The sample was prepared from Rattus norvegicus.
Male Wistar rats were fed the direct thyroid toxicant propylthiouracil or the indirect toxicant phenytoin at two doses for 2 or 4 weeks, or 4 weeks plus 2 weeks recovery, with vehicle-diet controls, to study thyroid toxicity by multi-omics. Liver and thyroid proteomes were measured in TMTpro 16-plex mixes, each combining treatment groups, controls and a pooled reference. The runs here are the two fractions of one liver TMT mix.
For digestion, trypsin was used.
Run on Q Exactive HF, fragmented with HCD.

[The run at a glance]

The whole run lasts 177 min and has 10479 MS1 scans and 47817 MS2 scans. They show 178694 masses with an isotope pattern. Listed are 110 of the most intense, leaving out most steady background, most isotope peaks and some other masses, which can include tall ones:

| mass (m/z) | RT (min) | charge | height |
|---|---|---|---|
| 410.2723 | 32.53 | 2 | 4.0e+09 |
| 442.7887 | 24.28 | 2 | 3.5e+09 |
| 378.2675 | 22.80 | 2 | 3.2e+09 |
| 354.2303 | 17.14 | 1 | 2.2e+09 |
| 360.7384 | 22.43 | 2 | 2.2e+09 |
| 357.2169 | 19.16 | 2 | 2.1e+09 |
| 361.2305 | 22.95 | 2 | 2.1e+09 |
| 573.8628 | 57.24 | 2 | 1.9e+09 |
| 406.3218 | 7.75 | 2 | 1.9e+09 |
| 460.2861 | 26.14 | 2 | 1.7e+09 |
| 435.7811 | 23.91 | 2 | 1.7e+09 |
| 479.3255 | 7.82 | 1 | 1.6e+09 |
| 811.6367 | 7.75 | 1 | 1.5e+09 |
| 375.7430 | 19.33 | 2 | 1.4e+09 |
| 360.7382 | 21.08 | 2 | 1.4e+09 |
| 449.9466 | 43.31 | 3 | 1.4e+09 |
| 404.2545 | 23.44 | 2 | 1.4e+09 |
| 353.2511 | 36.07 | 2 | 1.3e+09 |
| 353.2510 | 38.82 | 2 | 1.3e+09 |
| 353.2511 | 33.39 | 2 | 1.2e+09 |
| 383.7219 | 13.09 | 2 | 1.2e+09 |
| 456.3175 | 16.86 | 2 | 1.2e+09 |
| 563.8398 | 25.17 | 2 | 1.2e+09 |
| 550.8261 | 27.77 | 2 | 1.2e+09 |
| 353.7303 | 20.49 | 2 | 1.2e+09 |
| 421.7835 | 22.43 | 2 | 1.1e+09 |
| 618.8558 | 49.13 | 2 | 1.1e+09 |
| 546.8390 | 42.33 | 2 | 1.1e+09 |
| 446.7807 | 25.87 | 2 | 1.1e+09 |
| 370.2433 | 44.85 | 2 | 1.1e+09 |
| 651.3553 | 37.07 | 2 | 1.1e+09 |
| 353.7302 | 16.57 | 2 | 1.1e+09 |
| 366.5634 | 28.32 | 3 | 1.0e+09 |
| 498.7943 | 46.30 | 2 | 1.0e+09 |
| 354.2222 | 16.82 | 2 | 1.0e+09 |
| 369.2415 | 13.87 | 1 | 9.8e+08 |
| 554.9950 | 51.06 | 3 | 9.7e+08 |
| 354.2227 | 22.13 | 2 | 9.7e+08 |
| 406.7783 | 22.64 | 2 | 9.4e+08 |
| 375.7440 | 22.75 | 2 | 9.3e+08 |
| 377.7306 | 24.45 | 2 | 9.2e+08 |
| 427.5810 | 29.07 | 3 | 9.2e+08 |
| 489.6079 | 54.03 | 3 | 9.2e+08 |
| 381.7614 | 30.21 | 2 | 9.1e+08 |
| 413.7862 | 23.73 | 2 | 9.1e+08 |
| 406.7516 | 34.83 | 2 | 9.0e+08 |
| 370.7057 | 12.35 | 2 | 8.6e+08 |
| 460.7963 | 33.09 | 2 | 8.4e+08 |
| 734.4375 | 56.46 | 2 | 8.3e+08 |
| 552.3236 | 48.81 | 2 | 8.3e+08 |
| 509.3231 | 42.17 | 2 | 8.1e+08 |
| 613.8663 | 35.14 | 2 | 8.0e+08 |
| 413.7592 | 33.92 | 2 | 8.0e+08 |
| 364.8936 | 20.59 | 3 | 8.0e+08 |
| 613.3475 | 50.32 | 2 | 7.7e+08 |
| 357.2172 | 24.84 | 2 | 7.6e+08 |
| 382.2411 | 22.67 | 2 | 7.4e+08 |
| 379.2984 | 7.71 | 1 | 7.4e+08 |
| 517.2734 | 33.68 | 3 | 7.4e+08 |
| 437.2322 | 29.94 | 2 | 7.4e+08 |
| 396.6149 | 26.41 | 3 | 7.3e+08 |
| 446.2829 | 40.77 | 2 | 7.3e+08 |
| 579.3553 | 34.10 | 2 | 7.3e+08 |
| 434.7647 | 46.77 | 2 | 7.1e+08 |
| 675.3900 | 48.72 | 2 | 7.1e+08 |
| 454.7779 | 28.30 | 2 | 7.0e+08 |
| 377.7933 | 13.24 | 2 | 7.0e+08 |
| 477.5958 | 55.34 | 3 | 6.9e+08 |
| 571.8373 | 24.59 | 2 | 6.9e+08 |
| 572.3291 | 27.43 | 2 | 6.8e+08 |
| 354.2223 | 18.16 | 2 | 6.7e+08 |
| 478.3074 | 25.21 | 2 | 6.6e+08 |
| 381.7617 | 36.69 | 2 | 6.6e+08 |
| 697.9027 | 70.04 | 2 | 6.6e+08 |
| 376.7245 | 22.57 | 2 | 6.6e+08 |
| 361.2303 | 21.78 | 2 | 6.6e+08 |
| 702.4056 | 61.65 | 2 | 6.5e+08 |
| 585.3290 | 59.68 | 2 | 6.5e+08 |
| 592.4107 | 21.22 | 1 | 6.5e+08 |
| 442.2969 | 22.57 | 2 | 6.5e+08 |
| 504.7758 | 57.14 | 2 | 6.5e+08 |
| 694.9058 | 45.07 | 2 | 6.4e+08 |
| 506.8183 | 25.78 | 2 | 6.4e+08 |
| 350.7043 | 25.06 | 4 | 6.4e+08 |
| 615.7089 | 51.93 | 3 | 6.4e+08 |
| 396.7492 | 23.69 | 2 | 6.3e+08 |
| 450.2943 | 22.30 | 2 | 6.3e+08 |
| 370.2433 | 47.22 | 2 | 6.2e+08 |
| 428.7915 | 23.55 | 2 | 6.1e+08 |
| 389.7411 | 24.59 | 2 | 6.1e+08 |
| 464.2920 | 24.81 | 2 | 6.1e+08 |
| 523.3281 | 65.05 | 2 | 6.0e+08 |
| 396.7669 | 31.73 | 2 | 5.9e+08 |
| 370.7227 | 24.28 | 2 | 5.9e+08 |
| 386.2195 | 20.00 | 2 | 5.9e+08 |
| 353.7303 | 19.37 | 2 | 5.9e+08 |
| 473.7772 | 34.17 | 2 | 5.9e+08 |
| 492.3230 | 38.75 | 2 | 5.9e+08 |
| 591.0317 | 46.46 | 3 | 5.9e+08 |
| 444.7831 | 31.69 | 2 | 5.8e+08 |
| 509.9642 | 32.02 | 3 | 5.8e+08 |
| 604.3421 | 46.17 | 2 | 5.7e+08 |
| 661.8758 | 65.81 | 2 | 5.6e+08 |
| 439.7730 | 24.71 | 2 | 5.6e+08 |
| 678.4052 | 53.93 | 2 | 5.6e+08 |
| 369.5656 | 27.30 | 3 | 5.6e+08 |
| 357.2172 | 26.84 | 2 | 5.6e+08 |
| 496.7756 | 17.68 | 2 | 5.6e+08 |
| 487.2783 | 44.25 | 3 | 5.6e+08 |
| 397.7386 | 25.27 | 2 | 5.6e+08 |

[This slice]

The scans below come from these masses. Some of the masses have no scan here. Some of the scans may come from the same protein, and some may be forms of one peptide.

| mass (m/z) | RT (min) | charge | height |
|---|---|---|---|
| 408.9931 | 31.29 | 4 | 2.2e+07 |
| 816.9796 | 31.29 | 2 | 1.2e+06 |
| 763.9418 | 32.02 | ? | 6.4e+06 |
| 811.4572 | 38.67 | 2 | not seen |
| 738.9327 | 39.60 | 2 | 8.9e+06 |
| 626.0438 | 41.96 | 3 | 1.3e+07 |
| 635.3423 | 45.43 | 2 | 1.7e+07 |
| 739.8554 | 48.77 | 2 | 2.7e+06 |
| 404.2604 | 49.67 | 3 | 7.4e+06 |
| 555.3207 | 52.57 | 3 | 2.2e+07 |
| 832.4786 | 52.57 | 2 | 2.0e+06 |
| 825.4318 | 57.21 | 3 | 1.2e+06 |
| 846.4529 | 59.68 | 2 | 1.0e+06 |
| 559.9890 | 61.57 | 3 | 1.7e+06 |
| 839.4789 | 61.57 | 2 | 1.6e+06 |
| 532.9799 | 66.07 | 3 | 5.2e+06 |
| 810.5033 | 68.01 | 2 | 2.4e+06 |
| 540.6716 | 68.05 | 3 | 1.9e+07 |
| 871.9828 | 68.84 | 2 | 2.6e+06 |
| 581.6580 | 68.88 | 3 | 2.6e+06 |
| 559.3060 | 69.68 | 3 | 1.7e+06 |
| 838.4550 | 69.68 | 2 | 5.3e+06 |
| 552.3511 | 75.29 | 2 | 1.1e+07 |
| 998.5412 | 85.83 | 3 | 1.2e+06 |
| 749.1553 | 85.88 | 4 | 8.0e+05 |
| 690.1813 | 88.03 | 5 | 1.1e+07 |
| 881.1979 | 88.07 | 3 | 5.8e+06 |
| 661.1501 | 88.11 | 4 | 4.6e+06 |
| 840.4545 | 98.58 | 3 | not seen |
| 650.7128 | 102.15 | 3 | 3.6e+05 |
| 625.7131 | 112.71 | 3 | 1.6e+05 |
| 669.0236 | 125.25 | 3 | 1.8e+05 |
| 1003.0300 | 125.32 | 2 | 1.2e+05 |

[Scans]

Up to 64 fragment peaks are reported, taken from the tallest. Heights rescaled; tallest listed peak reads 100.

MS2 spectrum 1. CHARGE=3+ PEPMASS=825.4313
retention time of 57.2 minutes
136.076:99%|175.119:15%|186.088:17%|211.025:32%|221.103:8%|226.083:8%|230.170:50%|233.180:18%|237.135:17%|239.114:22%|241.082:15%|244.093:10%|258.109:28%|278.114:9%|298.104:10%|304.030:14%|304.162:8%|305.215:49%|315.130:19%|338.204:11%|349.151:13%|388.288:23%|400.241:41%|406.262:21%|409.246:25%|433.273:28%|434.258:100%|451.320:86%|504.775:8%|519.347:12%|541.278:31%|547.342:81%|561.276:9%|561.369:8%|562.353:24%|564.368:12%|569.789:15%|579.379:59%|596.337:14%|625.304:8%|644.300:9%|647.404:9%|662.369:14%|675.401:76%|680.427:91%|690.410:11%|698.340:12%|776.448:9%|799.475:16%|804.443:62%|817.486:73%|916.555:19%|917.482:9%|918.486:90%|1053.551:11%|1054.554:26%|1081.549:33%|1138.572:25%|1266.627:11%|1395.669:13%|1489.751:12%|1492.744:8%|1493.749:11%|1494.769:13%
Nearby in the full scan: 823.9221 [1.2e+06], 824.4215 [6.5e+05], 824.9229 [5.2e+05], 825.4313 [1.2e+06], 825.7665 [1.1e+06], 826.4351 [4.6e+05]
Best match: [TMTpro]-EIQENYGQEYVHTQK[TMTpro]
ID confidence: 0.99
Source protein: Estradiol 17-beta-dehydrogenase 2 (Hsd17b2, Q62730)
Peak labels:
b1+ 434.26
imm. Y 136.08
y3+ 680.43
b5+ 918.49
y1+ 451.32
b2+ 547.34
b3+ 675.40
y4+ 817.49
b4+ 804.44
y2+ 579.38
intact tag 305.22
y4-H2O++ 400.24
b6+ 1081.55
internal QE 258.11
b7+ 1138.57
y4++ 409.25
y2-NH3+ 562.35
internal HT 239.11
a1+ 406.26
internal GQE 315.13
y5+ 916.56
internal GQ 186.09
internal VH 237.14
y4-H2O+ 799.48
b9+ 1395.67
internal YGQ 349.15
a2+ 519.35
a6+ 1053.55
b8+ 1266.63
internal EN 244.09
a4+ 776.45
internal NY 278.11
a3+ 647.40
internal EN-H2O 226.08
y2-H2O+ 561.37
internal HT-H2O 221.10

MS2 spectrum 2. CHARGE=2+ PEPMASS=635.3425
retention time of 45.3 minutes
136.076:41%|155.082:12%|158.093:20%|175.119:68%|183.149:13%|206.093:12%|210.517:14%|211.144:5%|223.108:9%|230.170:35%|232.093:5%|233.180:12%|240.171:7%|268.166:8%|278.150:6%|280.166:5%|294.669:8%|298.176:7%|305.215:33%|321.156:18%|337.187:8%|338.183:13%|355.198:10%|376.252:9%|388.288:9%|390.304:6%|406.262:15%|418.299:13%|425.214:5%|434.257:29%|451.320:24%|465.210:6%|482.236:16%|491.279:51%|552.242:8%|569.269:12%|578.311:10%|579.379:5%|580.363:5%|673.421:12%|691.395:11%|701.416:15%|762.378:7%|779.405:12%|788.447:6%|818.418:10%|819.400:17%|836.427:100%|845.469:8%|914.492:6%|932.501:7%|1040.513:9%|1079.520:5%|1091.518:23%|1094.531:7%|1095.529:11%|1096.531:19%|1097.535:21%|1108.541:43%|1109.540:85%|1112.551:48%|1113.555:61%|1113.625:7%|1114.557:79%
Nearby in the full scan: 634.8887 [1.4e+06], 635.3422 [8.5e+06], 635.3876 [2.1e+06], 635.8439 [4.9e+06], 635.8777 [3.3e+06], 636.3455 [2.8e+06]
Best match: [TMTpro]-EGPLSGSYR
ID confidence: 0.99
Source protein: Carbonic anhydrase 2 (Ca2, P27139)
Peak labels:
y8+ 836.43
y1+ 175.12
b2+ 491.28
imm. Y 136.08
intact tag 305.22
b1+ 434.26
y1-NH3+ 158.09
y2-NH3+ 321.16
y8-NH3+ 819.40
y4+ 482.24
b4+ 701.42
a1+ 406.26
y2+ 338.18
y7+ 779.41
y5+ 569.27
a4+ 673.42
y8-H2O+ 818.42
internal GPLS 355.20
y5-NH3+ 552.24
b6+ 845.47
internal GPL 268.17
internal PLS 298.18
b7+ 932.50
y7-NH3+ 762.38
b7-H2O+ 914.49
b5+ 788.45
y4-NH3+ 465.21
y3+ 425.21
internal SGS 232.09
internal PLS-H2O 280.17

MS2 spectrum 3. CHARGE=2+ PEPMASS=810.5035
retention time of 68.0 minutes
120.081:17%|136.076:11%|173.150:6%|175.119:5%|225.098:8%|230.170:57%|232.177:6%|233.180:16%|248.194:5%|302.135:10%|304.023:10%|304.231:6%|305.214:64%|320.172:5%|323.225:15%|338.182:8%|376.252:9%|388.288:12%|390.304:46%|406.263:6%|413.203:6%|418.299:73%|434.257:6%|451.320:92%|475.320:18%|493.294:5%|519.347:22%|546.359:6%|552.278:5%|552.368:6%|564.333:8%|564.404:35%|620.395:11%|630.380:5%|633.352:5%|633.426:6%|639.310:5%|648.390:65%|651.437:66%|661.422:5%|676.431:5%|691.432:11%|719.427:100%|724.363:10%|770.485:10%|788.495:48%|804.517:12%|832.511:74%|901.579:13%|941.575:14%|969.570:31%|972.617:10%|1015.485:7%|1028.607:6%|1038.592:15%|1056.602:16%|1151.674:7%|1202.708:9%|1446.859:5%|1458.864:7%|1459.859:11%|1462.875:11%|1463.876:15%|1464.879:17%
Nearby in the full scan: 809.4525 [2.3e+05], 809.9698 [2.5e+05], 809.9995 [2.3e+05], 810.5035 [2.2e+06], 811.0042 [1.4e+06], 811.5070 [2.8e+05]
Best match: [TMTpro]-ITEALHSIK[TMTpro]
ID confidence: 0.99
Source protein: Carbonic anhydrase 2 (Ca2, P27139)
Peak labels:
b4+ 719.43
y1+ 451.32
b5+ 832.51
b1+ 418.30
y3+ 651.44
b3+ 648.39
intact tag 305.21
y4+ 788.50
a1+ 390.30
y2+ 564.40
b6+ 969.57
b2+ 519.35
b7+ 1056.60
b7-H2O+ 1038.59
a6+ 941.58
y5+ 901.58
a5+ 804.52
a3+ 620.40
a4+ 691.43
y4-H2O+ 770.49
y6+ 972.62
internal TEA 302.14
y8+ 1202.71
internal HS 225.10
internal LHS 338.18
b8-H2O+ 1151.67
a7+ 1028.61
y3-H2O+ 633.43
b3-H2O+ 630.38
internal LHS-H2O 320.17

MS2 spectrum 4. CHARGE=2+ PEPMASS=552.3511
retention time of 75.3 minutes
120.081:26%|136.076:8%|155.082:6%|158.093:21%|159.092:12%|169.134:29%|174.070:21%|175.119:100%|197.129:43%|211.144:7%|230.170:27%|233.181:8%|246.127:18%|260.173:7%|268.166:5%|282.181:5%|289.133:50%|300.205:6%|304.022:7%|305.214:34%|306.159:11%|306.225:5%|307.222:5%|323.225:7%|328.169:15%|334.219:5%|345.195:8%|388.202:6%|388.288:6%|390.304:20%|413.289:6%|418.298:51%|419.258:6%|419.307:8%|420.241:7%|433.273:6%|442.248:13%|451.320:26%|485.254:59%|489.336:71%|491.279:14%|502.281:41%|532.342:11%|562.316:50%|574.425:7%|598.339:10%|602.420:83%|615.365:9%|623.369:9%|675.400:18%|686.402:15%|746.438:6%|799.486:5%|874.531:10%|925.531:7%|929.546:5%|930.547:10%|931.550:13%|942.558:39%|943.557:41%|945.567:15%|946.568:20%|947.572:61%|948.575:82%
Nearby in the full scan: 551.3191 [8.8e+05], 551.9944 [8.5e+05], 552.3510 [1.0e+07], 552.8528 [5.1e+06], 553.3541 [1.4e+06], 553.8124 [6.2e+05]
Best match: [TMTpro]-LALPVMR
ID confidence: 0.99
Source protein: Estradiol 17-beta-dehydrogenase 2 (Hsd17b2, Q62730)
Peak labels:
y1+ 175.12
b3+ 602.42
b2+ 489.34
y4-NH3+ 485.25
b1+ 418.30
y2-NH3+ 289.13
internal PV 197.13
y4+ 502.28
intact tag 305.21
internal PV-CO 169.13
y1-NH3+ 158.09
a1+ 390.30
internal PVM 328.17
y6+ 686.40
y2+ 306.16
y5-NH3+ 598.34
y5+ 615.37
a3+ 574.43
internal LP 211.14
y3-NH3+ 388.20
internal ALP 282.18

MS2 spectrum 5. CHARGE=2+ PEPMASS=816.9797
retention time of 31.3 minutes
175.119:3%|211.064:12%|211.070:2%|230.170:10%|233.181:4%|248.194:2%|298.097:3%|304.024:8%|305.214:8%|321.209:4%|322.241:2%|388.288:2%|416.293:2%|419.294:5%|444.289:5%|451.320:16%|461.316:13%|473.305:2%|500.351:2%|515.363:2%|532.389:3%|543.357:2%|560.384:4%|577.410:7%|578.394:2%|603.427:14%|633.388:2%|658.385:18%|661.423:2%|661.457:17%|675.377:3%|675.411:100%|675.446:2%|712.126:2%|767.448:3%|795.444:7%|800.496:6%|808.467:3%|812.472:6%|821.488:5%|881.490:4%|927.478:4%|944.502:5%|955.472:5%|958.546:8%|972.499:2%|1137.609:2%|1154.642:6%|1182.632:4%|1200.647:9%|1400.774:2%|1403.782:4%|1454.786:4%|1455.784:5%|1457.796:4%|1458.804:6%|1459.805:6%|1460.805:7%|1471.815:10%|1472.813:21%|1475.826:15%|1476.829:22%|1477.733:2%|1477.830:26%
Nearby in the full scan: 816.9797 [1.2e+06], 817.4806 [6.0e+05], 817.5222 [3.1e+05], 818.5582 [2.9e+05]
Best match: [TMTpro]-RVDHC[Carbamidomethyl]PIK[TMTpro]
ID confidence: 0.99
Source protein: peptidylprolyl isomerase (Fkbp2, D3ZZR9)
Peak labels:
b3+ 675.41
b3-NH3+ 658.39
y3+ 661.46
y1+ 451.32
b1+ 461.32
y5+ 958.55
intact tag 305.21
b4-NH3+ 795.44
b4+ 812.47
a7+ 1154.64
b5-NH3+ 955.47
y4+ 821.49
a5+ 944.50
b2+ 560.38
b7+ 1182.63
internal HC[Carbamidomethyl] 298.10
a2+ 532.39
prec-NH3++ 808.47
b5+ 972.50
b2-NH3+ 543.36

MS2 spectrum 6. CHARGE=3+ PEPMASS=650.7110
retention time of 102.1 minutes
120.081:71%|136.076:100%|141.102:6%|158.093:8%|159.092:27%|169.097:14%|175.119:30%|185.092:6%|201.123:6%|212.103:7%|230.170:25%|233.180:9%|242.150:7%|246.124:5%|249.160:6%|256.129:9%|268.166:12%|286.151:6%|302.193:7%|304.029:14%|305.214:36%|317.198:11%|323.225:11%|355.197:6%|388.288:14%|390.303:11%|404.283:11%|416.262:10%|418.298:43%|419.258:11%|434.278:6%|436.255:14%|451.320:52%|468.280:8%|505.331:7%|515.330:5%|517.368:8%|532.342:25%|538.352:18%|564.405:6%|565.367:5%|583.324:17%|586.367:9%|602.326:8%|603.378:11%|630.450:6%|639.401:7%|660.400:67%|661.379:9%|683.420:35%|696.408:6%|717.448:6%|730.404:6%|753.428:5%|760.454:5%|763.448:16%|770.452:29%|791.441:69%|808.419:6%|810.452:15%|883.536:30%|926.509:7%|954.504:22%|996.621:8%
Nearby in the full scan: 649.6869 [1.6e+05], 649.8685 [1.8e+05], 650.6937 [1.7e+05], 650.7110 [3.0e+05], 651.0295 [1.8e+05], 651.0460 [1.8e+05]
Best match: [TMTpro]-INAGMYILSPAVLQR
ID confidence: 0.99
Source protein: Mannose-1-phosphate guanylyltransferase catalytic subunit beta (Gmppb, A6I329)
Peak labels:
imm. Y 136.08
b5+ 791.44
b4+ 660.40
b1+ 418.30
intact tag 305.21
y6+ 683.42
y8+ 883.54
y1+ 175.12
y7+ 770.45
b2+ 532.34
b6+ 954.50
a5+ 763.45
internal PA 169.10
internal PAV 268.17
a1+ 390.30
b3+ 603.38
y3+ 416.26
y5+ 586.37
internal SPA 256.13
y1-NH3+ 158.09
y9+ 996.62
internal LQ 242.15
a6+ 926.51
internal SPAV 355.20
internal LS 201.12
internal PA-CO 141.10
internal SP 185.09
y2-NH3+ 286.15
y7-NH3+ 753.43
y4+ 515.33

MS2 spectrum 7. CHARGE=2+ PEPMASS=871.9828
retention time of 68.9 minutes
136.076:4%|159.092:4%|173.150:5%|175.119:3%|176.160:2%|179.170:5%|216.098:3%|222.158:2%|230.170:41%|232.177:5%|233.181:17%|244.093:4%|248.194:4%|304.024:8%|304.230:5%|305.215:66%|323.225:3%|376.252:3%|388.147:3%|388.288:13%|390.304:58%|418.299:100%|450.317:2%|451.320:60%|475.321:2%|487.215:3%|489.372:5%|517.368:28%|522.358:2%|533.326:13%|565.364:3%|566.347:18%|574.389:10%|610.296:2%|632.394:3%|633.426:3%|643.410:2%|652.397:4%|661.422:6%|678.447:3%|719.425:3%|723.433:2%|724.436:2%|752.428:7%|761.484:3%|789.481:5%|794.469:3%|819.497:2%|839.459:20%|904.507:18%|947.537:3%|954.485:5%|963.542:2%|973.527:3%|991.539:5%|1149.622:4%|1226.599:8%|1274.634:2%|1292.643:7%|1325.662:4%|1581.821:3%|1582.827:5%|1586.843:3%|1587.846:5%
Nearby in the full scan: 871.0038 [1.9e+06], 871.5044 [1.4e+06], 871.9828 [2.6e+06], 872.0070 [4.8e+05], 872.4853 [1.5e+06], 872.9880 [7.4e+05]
Best match: [TMTpro]-IVGSQDSWDK[TMTpro]
ID confidence: 0.99
Source protein: Estradiol 17-beta-dehydrogenase 2 (Hsd17b2, Q62730)
Peak labels:
b1+ 418.30
intact tag 305.22
y1+ 451.32
a1+ 390.30
b2+ 517.37
y4+ 839.46
y2+ 566.35
b6+ 904.51
b3+ 574.39
y8+ 1226.60
b9+ 1292.64
y3+ 752.43
b4+ 661.42
y5+ 954.49
b7+ 991.54
a2+ 489.37
b5+ 789.48
y9+ 1325.66
imm. W 159.09
internal QD 244.09
b7-H2O+ 973.53
a4+ 633.43
internal GSQD 388.15
a5+ 761.48
internal SQ 216.10
b4-H2O+ 643.41
a7+ 963.54
b9-H2O+ 1274.63

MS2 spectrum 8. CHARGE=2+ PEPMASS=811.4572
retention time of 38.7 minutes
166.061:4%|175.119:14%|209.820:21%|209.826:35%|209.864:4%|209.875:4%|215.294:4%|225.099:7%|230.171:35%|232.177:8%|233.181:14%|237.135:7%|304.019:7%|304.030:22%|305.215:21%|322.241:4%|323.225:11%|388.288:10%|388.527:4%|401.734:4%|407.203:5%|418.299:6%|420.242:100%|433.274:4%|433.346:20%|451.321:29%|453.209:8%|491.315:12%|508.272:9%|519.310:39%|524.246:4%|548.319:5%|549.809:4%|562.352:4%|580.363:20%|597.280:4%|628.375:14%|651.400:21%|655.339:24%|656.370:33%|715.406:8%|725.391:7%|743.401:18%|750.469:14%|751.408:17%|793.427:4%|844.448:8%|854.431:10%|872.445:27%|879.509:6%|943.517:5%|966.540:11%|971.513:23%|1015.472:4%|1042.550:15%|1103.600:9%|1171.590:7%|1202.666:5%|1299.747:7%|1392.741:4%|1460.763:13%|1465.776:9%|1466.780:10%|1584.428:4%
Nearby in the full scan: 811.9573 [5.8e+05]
Best match: [TMTpro]-DVHSEVAEK[TMTpro]
ID confidence: 0.99
Source protein: Estradiol 17-beta-dehydrogenase 2 (Hsd17b2, Q62730)
Peak labels:
b1+ 420.24
b2+ 519.31
b3+ 656.37
y1+ 451.32
b5+ 872.45
b6+ 971.51
intact tag 305.22
y3+ 651.40
y2+ 580.36
b4+ 743.40
b7+ 1042.55
y4+ 750.47
a3+ 628.38
a2+ 491.32
y6+ 966.54
b5-H2O+ 854.43
y7+ 1103.60
internal VHSE 453.21
a5+ 844.45
a4+ 715.41
internal VH 237.14
b8+ 1171.59
b4-H2O+ 725.39
internal HS 225.10
y5+ 879.51
y8+ 1202.67
a6+ 943.52
y2-H2O+ 562.35

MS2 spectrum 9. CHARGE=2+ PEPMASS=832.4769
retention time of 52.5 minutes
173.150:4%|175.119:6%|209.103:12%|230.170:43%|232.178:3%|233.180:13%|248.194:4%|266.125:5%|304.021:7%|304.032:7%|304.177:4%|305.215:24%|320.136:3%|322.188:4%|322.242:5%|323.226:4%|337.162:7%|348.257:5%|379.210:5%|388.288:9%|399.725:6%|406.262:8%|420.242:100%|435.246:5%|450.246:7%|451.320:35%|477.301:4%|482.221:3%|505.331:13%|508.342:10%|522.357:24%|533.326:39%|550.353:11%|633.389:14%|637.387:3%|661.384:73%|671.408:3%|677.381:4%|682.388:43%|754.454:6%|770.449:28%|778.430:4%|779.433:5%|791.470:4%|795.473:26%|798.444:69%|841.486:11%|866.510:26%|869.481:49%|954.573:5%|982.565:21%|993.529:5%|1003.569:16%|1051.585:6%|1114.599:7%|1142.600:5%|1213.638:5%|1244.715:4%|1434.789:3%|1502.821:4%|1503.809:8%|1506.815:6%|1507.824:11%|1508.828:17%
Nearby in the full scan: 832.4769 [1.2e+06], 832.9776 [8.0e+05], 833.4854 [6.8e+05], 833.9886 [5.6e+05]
Best match: [TMTpro]-DIQHAIC[Carbamidomethyl]AK[TMTpro]
ID confidence: 0.99
Source protein: Estradiol 17-beta-dehydrogenase 2 (Hsd17b2, Q62730)
Peak labels:
b1+ 420.24
b3+ 661.38
b4+ 798.44
b5+ 869.48
y3+ 682.39
b2+ 533.33
y1+ 451.32
a4+ 770.45
y5+ 866.51
y4+ 795.47
intact tag 305.22
y2+ 522.36
b6+ 982.57
y6+ 1003.57
a3+ 633.39
a2+ 505.33
internal HA 209.10
a5+ 841.49
y7-NH3+ 1114.60
internal QHA 337.16
internal IQHA 450.25
b4++ 399.73
internal IQH 379.21
b8+ 1213.64
internal QH 266.13
b7+ 1142.60
a6+ 954.57
b5++ 435.25
internal HAI 322.19
y8+ 1244.72
internal HAIC[Carbamidomethyl] 482.22

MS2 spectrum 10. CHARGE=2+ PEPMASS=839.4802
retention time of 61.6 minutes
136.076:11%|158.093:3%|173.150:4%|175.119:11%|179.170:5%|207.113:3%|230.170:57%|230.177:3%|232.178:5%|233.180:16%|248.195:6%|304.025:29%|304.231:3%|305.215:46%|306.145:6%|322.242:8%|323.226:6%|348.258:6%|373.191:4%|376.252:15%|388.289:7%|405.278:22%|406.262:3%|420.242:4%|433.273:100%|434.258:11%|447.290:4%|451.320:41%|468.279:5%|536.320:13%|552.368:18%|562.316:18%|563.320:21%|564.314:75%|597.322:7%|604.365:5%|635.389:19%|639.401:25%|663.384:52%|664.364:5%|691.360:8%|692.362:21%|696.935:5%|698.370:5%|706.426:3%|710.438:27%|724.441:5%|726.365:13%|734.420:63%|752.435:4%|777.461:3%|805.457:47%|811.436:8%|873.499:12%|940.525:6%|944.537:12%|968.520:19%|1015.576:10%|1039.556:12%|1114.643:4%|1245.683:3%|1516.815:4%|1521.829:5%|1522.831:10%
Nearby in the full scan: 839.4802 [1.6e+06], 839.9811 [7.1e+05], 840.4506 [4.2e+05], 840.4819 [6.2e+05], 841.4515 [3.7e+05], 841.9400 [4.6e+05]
Best match: [TMTpro]-QMVAAYASTK[TMTpro]
ID confidence: 0.99
Source protein: Estradiol 17-beta-dehydrogenase 2 (Hsd17b2, Q62730)
Peak labels:
b1+ 433.27
b2+ 564.31
b4+ 734.42
b3+ 663.38
b5+ 805.46
intact tag 305.22
y1+ 451.32
y4+ 710.44
y3+ 639.40
a1+ 405.28
b6+ 968.52
a3+ 635.39
y2+ 552.37
a2+ 536.32
y5+ 873.50
y6+ 944.54
b7+ 1039.56
imm. Y 136.08
y7+ 1015.58
a6+ 940.53
internal AAY 306.15
y8+ 1114.64
internal MVAA 373.19
y9+ 1245.68
a5+ 777.46
a4+ 706.43

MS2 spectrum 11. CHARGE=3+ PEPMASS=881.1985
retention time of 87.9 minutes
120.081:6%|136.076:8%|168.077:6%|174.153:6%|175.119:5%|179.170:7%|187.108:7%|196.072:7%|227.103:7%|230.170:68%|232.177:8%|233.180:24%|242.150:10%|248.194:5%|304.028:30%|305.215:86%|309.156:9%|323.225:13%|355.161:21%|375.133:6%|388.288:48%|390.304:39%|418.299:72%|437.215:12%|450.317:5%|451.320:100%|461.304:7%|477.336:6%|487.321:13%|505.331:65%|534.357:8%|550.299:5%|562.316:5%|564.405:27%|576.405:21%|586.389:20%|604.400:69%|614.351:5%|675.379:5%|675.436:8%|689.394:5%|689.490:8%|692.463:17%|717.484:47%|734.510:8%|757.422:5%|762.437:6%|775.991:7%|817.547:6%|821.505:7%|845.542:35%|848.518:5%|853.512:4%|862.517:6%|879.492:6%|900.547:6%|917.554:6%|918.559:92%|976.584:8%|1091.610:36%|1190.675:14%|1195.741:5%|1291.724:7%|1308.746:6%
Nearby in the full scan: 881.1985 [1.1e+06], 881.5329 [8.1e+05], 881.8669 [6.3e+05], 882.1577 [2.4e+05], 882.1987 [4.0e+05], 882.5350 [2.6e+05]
Best match: [TMTpro]-LSVLQMDVTK[TMTpro]PEQIK[TMTpro]
ID confidence: 0.99
Source protein: Estradiol 17-beta-dehydrogenase 2 (Hsd17b2, Q62730)
Peak labels:
y1+ 451.32
y5+ 918.56
intact tag 305.22
b1+ 418.30
b3+ 604.40
b2+ 505.33
b4+ 717.48
a1+ 390.30
b7+ 1091.61
b5+ 845.54
y2+ 564.41
a3+ 576.41
internal PEQ 355.16
b3-H2O+ 586.39
y3+ 692.46
b8+ 1190.68
b2-H2O+ 487.32
internal LQ 242.15
a4+ 689.49
b6+ 976.58
y3-NH3+ 675.44
internal TK[TMTpro] 534.36
y4+ 821.51
internal SV 187.11
internal PE 227.10
b9+ 1291.72
y8++ 775.99
b10++ 862.52
y5-H2O+ 900.55
internal QMD 375.13
a5+ 817.55
a2+ 477.34
b10-H2O++ 853.51

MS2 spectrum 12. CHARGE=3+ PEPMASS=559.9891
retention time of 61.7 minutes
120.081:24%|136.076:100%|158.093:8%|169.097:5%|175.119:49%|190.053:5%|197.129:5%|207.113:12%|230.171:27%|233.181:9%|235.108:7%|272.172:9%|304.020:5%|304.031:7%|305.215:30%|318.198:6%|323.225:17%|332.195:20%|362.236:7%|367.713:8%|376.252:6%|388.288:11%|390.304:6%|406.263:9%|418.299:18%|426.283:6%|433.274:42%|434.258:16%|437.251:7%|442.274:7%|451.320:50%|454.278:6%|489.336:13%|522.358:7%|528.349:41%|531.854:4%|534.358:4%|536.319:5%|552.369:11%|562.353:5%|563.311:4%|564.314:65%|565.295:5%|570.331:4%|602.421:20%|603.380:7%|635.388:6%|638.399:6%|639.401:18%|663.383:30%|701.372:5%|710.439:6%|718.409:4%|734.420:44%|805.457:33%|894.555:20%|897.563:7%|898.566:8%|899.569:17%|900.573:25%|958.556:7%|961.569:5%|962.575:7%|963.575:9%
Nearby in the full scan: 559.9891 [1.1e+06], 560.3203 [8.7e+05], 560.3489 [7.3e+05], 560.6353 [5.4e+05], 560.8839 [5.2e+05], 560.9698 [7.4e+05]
Same neutral mass as scan 10, in a different charge state and at about the same time. Recurring here: that scan's b2+, b3+, b4+, b5+, y1+, y2+, y3+ and y4+.
Best match: [TMTpro]-QMVAAYASTK[TMTpro]
ID confidence: 0.99
Source protein: Estradiol 17-beta-dehydrogenase 2 (Hsd17b2, Q62730)
Peak labels:
imm. Y 136.08
b2+ 564.31
y1+ 451.32
b4+ 734.42
b1+ 433.27
b5+ 805.46
b3+ 663.38
intact tag 305.22
y3+ 639.40
internal AY-CO 207.11
y2+ 552.37
y5++ 437.25
internal AY 235.11
a3+ 635.39
y4+ 710.44
a2+ 536.32
y2-H2O+ 534.36

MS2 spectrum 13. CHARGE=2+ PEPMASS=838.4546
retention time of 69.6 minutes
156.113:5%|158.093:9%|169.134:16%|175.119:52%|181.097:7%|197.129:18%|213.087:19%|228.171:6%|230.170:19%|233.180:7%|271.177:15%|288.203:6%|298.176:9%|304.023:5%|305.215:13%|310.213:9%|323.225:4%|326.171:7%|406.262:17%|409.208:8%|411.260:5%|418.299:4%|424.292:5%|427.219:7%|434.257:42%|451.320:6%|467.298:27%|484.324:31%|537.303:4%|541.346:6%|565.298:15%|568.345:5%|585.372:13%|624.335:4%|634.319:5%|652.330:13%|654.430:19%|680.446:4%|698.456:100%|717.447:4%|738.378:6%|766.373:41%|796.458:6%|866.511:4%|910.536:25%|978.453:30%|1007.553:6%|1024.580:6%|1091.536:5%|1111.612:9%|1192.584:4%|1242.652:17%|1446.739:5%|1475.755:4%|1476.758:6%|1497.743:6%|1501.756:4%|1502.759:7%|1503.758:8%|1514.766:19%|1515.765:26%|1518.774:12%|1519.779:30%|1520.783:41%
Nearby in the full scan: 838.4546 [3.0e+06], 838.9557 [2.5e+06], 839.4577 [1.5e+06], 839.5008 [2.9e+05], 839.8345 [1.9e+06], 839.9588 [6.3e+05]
Best match: [TMTpro]-EMSNPDITPVLR
ID confidence: 0.99
Source protein: Estradiol 17-beta-dehydrogenase 2 (Hsd17b2, Q62730)
Peak labels:
y6+ 698.46
y1+ 175.12
b1+ 434.26
b4+ 766.37
y4+ 484.32
b6+ 978.45
y4-NH3+ 467.30
y8+ 910.54
internal PD 213.09
internal PV 197.13
y11+ 1242.65
a1+ 406.26
internal PV-CO 169.13
b2+ 565.30
y2-NH3+ 271.18
intact tag 305.22
y5+ 585.37
b3+ 652.33
y1-NH3+ 158.09
y10+ 1111.61
internal PVL 310.21
internal TPV 298.18
internal PDI 326.17
internal PDIT 427.22
y2+ 288.20
a4+ 738.38
y7-NH3+ 796.46
y9+ 1024.58
y9-NH3+ 1007.55
b7+ 1091.54
internal ITPV 411.26
b3-H2O+ 634.32
y5-NH3+ 568.35
a2+ 537.30
y6-H2O+ 680.45
b8+ 1192.58
a3+ 624.34

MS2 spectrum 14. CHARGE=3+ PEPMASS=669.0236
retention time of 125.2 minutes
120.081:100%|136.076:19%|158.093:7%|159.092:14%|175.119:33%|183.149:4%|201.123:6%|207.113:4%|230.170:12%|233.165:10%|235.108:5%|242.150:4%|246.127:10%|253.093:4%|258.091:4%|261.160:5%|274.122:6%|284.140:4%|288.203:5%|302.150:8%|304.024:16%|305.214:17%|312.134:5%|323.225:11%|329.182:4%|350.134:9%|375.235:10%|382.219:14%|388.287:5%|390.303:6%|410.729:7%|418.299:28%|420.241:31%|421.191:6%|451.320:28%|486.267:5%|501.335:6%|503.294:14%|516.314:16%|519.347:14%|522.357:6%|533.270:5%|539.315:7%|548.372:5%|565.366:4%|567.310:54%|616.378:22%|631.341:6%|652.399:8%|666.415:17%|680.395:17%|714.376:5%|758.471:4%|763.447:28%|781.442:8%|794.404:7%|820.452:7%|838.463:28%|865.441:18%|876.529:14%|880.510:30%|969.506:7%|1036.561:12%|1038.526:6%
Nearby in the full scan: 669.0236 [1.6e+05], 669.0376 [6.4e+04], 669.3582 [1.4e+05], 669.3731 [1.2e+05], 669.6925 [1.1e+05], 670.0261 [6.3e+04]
Best match: [TMTpro]-DFLTGMC[Carbamidomethyl]LFLQSLR
ID confidence: 0.99
Source protein: Mannose-1-phosphate guanylyltransferase catalytic subunit beta (Gmppb, A6I329)
Peak labels:
imm. F 120.08
b2+ 567.31
y1+ 175.12
b1+ 420.24
b5+ 838.46
y6+ 763.45
y5+ 616.38
intact tag 305.21
b3+ 680.40
y7+ 876.53
y4+ 503.29
y8+ 1036.56
internal C[Carbamidomethyl]L-CO 246.13
y3+ 375.24
internal FL-CO 233.17
b4+ 781.44
a3+ 652.40
b6+ 969.51
b5-H2O+ 820.45
y1-NH3+ 158.09
a2+ 539.32
internal C[Carbamidomethyl]LF 421.19
internal C[Carbamidomethyl]L 274.12
internal SL 201.12
internal FL 261.16
y4-NH3+ 486.27
y2+ 288.20
internal LQS 329.18
internal LQ 242.15

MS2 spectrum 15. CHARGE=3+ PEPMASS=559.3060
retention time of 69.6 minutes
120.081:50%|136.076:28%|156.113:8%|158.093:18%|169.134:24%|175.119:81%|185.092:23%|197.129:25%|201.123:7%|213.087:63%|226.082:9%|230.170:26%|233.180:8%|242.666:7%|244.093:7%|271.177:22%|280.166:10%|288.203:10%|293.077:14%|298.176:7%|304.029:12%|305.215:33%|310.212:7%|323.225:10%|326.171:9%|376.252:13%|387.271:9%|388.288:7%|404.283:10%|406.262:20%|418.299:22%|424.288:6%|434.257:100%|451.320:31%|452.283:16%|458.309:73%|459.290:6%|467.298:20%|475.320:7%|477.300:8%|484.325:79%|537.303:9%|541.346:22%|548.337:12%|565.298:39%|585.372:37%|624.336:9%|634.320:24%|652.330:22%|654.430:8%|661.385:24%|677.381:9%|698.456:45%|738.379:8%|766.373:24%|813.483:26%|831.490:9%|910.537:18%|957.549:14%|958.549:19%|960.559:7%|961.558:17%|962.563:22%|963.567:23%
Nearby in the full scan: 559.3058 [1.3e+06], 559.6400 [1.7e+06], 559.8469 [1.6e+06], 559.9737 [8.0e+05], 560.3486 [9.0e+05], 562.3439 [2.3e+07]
The same neutral mass as scan 13, in a different charge state and at about the same time. Recurring here: scan 13's b3+, b4+, y1+, y2+, y4+, y5+, y6+ and y8+.
Best match: [TMTpro]-EMSNPDITPVLR
ID confidence: 0.99
Source protein: Estradiol 17-beta-dehydrogenase 2 (Hsd17b2, Q62730)
Peak labels:
b1+ 434.26
y1+ 175.12
y4+ 484.33
internal PD 213.09
y6+ 698.46
b2+ 565.30
y5+ 585.37
intact tag 305.22
y7+ 813.48
internal PV 197.13
internal PV-CO 169.13
b3-H2O+ 634.32
b4+ 766.37
internal PD-CO 185.09
y2-NH3+ 271.18
b3+ 652.33
a1+ 406.26
y4-NH3+ 467.30
y1-NH3+ 158.09
y8+ 910.54
internal TPV-H2O 280.17
y2+ 288.20
y3+ 387.27
a3+ 624.34
internal PDI 326.17
a2+ 537.30
a4+ 738.38
internal TPV 298.18
y4++ 242.67
internal PVL 310.21

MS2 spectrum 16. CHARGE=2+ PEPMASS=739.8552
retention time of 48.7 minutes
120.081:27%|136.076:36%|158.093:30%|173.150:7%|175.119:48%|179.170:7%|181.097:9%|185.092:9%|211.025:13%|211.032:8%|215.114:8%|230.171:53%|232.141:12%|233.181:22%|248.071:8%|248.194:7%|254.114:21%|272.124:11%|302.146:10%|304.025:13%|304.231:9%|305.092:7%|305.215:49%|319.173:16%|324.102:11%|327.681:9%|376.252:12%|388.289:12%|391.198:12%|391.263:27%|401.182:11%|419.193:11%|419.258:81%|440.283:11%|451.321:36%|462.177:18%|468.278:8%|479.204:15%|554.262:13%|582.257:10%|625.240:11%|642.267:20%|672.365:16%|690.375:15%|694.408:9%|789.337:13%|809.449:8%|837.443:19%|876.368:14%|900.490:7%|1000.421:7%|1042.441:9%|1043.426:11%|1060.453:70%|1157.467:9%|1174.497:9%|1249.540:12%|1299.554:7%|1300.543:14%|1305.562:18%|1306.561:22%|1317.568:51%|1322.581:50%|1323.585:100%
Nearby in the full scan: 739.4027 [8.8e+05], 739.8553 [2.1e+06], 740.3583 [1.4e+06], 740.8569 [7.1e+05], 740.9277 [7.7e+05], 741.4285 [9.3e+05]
Best match: [TMTpro]-NPSSFYC[Carbamidomethyl]SGR
ID confidence: 0.99
Source protein: Estradiol 17-beta-dehydrogenase 2 (Hsd17b2, Q62730)
Peak labels:
b1+ 419.26
y9+ 1060.45
intact tag 305.22
y1+ 175.12
imm. Y 136.08
y1-NH3+ 158.09
a1+ 391.26
imm. F 120.08
internal PSS-H2O 254.11
y5+ 642.27
b5+ 837.44
y4-NH3+ 462.18
y3+ 319.17
b4-H2O+ 672.37
b4+ 690.38
y4+ 479.20
y7+ 876.37
y6+ 789.34
y2+ 232.14
internal PSSF 419.19
y9-NH3+ 1043.43
y5-NH3+ 625.24
internal PSS 272.12
internal YC[Carbamidomethyl] 324.10
internal PSSFY 582.26
y3-NH3+ 302.15
y9-H2O+ 1042.44
internal PS 185.09
y2-NH3+ 215.11
a5+ 809.45
internal C[Carbamidomethyl]S 248.07
internal C[Carbamidomethyl]SG 305.09

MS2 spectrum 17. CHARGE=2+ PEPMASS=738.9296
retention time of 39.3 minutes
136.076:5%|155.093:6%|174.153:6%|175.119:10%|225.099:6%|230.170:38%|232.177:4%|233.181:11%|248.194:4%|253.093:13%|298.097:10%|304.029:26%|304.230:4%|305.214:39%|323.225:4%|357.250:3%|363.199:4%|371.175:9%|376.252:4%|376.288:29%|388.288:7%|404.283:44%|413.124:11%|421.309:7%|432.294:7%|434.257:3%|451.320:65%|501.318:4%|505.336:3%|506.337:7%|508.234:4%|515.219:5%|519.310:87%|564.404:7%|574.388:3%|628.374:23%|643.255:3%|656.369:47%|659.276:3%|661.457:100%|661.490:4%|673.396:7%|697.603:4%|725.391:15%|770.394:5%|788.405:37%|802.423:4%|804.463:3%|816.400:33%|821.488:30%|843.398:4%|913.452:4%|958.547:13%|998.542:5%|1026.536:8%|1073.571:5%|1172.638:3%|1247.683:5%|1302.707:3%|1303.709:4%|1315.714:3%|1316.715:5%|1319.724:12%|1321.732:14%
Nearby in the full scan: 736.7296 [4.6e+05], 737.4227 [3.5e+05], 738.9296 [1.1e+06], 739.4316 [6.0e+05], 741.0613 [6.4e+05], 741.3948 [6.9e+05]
Relative to scan 5, this peptide measures about 156.10 Da lighter. Shared peaks include that scan's y1+, y3+, y4+ and y5+. Moved by the same mass: that scan's b2+ to 404.28 (b1+ here), b3+ to 519.31 (b2+ here), b4+ to 656.37 (b3+ here), b5+ to 816.40 (b4+ here), b7+ to 1026.54 (b6+ here).
Best match: [TMTpro]-VDHC[Carbamidomethyl]PIK[TMTpro]
ID confidence: 0.99
Source protein: peptidylprolyl isomerase (Fkbp2, D3ZZR9)
Peak labels:
y3+ 661.46
b2+ 519.31
y1+ 451.32
b3+ 656.37
b1+ 404.28
intact tag 305.21
a4+ 788.41
b4+ 816.40
y4+ 821.49
a1+ 376.29
a3+ 628.37
y5+ 958.55
internal DH 253.09
internal DHC[Carbamidomethyl] 413.12
internal HC[Carbamidomethyl] 298.10
internal C[Carbamidomethyl]PI 371.18
b6+ 1026.54
y2+ 564.40
internal DH-CO 225.10
y6+ 1073.57
a6+ 998.54
b5+ 913.45
internal HC[Carbamidomethyl]PI 508.23
y4-NH3+ 804.46

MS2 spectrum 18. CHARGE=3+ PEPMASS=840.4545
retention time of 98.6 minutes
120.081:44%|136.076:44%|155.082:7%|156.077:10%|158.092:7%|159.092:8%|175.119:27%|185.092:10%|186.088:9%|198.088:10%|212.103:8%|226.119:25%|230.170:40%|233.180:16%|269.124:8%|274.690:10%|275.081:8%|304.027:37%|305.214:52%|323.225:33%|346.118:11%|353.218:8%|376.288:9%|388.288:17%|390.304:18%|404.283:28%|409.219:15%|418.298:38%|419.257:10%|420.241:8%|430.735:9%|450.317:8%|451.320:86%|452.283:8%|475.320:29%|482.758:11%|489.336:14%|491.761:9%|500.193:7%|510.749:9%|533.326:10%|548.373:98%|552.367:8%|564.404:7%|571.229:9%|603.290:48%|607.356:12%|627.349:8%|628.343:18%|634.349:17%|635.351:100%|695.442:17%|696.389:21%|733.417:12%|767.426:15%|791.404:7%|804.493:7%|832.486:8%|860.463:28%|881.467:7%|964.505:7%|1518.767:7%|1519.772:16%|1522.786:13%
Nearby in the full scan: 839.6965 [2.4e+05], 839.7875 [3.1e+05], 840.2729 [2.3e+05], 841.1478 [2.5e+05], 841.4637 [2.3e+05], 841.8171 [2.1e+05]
Best match: none found

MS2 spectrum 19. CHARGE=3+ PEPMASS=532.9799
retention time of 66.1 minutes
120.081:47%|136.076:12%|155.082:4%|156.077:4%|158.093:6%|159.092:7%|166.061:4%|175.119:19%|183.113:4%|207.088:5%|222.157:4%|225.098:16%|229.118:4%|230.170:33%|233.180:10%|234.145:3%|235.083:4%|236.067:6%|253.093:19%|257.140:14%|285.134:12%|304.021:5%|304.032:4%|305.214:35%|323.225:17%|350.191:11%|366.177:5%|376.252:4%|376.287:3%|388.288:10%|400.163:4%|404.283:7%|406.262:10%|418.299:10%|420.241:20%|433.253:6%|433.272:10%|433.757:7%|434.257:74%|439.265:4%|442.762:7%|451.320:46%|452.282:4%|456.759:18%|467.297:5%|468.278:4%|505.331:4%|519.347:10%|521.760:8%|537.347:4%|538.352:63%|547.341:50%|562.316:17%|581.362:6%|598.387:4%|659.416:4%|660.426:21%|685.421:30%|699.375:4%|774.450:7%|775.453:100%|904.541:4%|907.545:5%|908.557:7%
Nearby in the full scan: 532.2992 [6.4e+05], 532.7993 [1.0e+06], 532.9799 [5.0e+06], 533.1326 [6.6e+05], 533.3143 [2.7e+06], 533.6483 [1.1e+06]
Best match: [TMTpro]-EILDHFSK[TMTpro]
ID confidence: 0.99
Source protein: Estradiol 17-beta-dehydrogenase 2 (Hsd17b2, Q62730)
Peak labels:
b4+ 775.45
b1+ 434.26
y2+ 538.35
b2+ 547.34
imm. F 120.08
y1+ 451.32
intact tag 305.21
y3+ 685.42
b3+ 660.43
internal DH 253.09
b5++ 456.76
internal DH-CO 225.10
internal HF-CO 257.14
internal HF 285.13
a1+ 406.26
a2+ 519.35
internal LDH 366.18
internal DHF 400.16
internal LD 229.12

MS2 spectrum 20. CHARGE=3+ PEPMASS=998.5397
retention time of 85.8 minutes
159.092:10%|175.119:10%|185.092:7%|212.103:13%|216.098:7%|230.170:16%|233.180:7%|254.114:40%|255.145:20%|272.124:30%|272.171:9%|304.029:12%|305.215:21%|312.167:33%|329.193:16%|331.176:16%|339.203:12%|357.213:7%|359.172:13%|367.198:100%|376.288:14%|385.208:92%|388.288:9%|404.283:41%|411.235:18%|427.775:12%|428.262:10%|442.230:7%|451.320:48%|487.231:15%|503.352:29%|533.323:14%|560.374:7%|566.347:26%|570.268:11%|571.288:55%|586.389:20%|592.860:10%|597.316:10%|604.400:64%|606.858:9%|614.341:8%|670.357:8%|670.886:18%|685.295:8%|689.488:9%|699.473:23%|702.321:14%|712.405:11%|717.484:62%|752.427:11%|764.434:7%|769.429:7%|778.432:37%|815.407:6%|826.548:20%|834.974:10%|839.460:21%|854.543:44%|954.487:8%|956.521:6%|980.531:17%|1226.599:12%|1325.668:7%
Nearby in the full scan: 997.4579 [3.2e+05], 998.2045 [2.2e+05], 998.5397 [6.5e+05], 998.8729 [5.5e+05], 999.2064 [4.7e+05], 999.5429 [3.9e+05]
Compared with scan 7, this peptide measures about 1250.65 Da heavier. Shared peaks include scan 7's y1+, y2+, y3+, y4+, y5+, y8+ and y9+.
Best match: [TMTpro]-VVTIHPGGFQTNIVGSQDSWDK[TMTpro]
ID confidence: 0.99
Source protein: Estradiol 17-beta-dehydrogenase 2 (Hsd17b2, Q62730)
Peak labels:
b3+ 604.40
b4+ 717.48
y1+ 451.32
b5+ 854.54
b1+ 404.28
b12++ 778.43
b2+ 503.35
y2+ 566.35
b4-H2O+ 699.47
intact tag 305.22
y4+ 839.46
a5+ 826.55
b3-H2O+ 586.39
b10++ 670.89
internal PGGFQ 487.23
a1+ 376.29
b8++ 533.32
internal PGGF 359.17
internal PGG 212.10
b5++ 427.78
y8+ 1226.60
y3+ 752.43
b11-H2O++ 712.41
imm. W 159.09
b13++ 834.97
a4+ 689.49
b9++ 606.86
y5+ 954.49
y9+ 1325.67
internal TN 216.10
b12-H2O++ 769.43
internal IVGS 357.21

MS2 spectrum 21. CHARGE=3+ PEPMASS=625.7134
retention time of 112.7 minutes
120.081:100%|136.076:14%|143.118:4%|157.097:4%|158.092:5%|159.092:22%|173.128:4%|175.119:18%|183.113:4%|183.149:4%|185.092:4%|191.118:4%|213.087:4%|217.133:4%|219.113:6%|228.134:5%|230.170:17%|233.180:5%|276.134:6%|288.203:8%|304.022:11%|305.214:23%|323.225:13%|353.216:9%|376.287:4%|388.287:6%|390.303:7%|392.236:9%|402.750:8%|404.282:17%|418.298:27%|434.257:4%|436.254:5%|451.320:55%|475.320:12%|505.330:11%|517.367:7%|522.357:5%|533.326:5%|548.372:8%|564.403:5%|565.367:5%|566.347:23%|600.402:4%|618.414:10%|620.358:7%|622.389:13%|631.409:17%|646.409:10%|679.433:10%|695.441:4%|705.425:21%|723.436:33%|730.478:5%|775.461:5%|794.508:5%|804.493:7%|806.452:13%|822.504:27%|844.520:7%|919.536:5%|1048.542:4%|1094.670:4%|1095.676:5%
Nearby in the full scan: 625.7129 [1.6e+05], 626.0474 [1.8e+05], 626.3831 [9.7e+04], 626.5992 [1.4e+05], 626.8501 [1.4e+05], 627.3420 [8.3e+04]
Best match: [TMTpro]-LGFTVFAGVLDK[TMTpro]
ID confidence: 0.99
Source protein: Estradiol 17-beta-dehydrogenase 2 (Hsd17b2, Q62730)
Peak labels:
imm. F 120.08
y1+ 451.32
b4+ 723.44
b1+ 418.30
b5+ 822.50
y2+ 566.35
intact tag 305.21
b4-H2O+ 705.43
b3+ 622.39
b2+ 475.32
y3+ 679.43
b5-H2O+ 804.49
a1+ 390.30
internal FAG 276.13
internal FA 219.11
internal AGV 228.13
a5+ 794.51
internal FA-CO 191.12
a4+ 695.44
internal GV 157.10

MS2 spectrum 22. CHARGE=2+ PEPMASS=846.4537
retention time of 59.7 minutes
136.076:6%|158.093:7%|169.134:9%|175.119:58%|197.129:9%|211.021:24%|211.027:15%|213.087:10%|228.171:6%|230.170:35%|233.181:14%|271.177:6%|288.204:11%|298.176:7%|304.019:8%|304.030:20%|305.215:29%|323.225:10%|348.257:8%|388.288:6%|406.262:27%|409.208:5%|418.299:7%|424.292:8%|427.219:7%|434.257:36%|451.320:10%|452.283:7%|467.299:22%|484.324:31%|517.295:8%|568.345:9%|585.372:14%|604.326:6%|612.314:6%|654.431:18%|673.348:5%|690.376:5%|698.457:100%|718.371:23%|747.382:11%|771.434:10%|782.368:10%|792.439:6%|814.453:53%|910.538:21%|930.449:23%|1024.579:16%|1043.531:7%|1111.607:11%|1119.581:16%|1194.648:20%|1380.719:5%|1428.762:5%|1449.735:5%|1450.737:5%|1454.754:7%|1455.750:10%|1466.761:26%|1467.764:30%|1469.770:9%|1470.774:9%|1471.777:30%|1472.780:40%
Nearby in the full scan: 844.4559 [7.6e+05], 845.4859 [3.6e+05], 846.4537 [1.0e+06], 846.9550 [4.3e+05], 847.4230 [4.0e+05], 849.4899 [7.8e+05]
Relative to scan 15, this peptide measures about 16.00 Da heavier. The peaks in common include that scan's b1+, y1+, y2+, y4+, y5+, y6+ and y8+. Shifted by that mass: that scan's b4+ to 782.37.
Best match: [TMTpro]-EM[Oxidation]SNPDITPVLR
ID confidence: 0.99
Source protein: Estradiol 17-beta-dehydrogenase 2 (Hsd17b2, Q62730)
Peak labels:
y6+ 698.46
y1+ 175.12
prec-CH4SO++ 814.45
b1+ 434.26
y4+ 484.32
intact tag 305.22
a1+ 406.26
b4-CH4SO+ 718.37
b6-CH4SO+ 930.45
y4-NH3+ 467.30
y8+ 910.54
y11-CH4SO+ 1194.65
y9+ 1024.58
y5+ 585.37
y10+ 1111.61
y2+ 288.20
b4+ 782.37
y5-NH3+ 568.35
b2-CH4SO+ 517.30
y1-NH3+ 158.09
b7-CH4SO+ 1043.53
internal PDIT 427.22
internal TPV 298.18
y2-NH3+ 271.18
b3-CH4SO+ 604.33

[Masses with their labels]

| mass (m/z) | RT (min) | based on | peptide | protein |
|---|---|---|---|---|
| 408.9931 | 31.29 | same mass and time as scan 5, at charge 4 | [TMTpro]-RVDHC[Carbamidomethyl]PIK[TMTpro] | Fkbp2 |
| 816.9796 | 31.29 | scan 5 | [TMTpro]-RVDHC[Carbamidomethyl]PIK[TMTpro] | Fkbp2 |
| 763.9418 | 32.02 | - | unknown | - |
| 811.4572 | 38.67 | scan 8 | [TMTpro]-DVHSEVAEK[TMTpro] | Hsd17b2 |
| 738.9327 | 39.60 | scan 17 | [TMTpro]-VDHC[Carbamidomethyl]PIK[TMTpro] | Fkbp2 |
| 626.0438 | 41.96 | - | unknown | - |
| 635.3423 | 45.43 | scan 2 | [TMTpro]-EGPLSGSYR | Ca2 |
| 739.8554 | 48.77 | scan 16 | [TMTpro]-NPSSFYC[Carbamidomethyl]SGR | Hsd17b2 |
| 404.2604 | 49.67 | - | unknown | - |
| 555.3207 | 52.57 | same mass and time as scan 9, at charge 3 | [TMTpro]-DIQHAIC[Carbamidomethyl]AK[TMTpro] | Hsd17b2 |
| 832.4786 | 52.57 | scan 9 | [TMTpro]-DIQHAIC[Carbamidomethyl]AK[TMTpro] | Hsd17b2 |
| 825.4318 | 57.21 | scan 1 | [TMTpro]-EIQENYGQEYVHTQK[TMTpro] | Hsd17b2 |
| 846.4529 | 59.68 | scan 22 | [TMTpro]-EM[Oxidation]SNPDITPVLR | Hsd17b2 |
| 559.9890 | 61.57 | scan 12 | [TMTpro]-QMVAAYASTK[TMTpro] | Hsd17b2 |
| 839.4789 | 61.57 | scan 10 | [TMTpro]-QMVAAYASTK[TMTpro] | Hsd17b2 |
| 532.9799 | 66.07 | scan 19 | [TMTpro]-EILDHFSK[TMTpro] | Hsd17b2 |
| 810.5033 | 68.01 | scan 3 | [TMTpro]-ITEALHSIK[TMTpro] | Ca2 |
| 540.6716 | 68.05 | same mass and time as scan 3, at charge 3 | [TMTpro]-ITEALHSIK[TMTpro] | Ca2 |
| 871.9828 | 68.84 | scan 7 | [TMTpro]-IVGSQDSWDK[TMTpro] | Hsd17b2 |
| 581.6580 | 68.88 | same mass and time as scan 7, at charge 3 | [TMTpro]-IVGSQDSWDK[TMTpro] | Hsd17b2 |
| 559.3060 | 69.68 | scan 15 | [TMTpro]-EMSNPDITPVLR | Hsd17b2 |
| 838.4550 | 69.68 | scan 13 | [TMTpro]-EMSNPDITPVLR | Hsd17b2 |
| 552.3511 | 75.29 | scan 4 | [TMTpro]-LALPVMR | Hsd17b2 |
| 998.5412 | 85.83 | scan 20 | [TMTpro]-VVTIHPGGFQTNIVGSQDSWDK[TMTpro] | Hsd17b2 |
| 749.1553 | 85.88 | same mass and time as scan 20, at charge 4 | [TMTpro]-VVTIHPGGFQTNIVGSQDSWDK[TMTpro] | Hsd17b2 |
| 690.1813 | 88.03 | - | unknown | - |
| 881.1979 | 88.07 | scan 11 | [TMTpro]-LSVLQMDVTK[TMTpro]PEQIK[TMTpro] | Hsd17b2 |
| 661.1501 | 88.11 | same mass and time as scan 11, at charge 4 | [TMTpro]-LSVLQMDVTK[TMTpro]PEQIK[TMTpro] | Hsd17b2 |
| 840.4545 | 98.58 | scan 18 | unknown | - |
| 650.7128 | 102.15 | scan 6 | [TMTpro]-INAGMYILSPAVLQR | Gmppb |
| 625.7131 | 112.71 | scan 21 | [TMTpro]-LGFTVFAGVLDK[TMTpro] | Hsd17b2 |
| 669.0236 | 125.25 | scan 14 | [TMTpro]-DFLTGMC[Carbamidomethyl]LFLQSLR | Gmppb |
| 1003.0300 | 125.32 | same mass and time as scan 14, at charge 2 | [TMTpro]-DFLTGMC[Carbamidomethyl]LFLQSLR | Gmppb |

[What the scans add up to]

- Scans 1, 4, 7, 8, 9, 10, 11, 12, 13, 15, 16, 19, 20, 21 and 22: 12 peptides of Estradiol 17-beta-dehydrogenase 2 (Hsd17b2, Q62730). These scans cover residues 106-117, 133-156, 228-237, 258-279 and 283-343 of its 381 residues.
- Scans 2 and 3: 2 peptides of Carbonic anhydrase 2 (Ca2, P27139). These scans cover residues 81-89 and 159-167 of its 260 residues.
- Scans 5 and 17: 2 peptides of peptidylprolyl isomerase (Fkbp2, D3ZZR9). These scans cover residues 98-105 of its 202 residues.
- Scans 6 and 14: 2 peptides of Mannose-1-phosphate guanylyltransferase catalytic subunit beta (Gmppb, A6I329). These scans cover residues 171-185 and 224-237 of its 360 residues.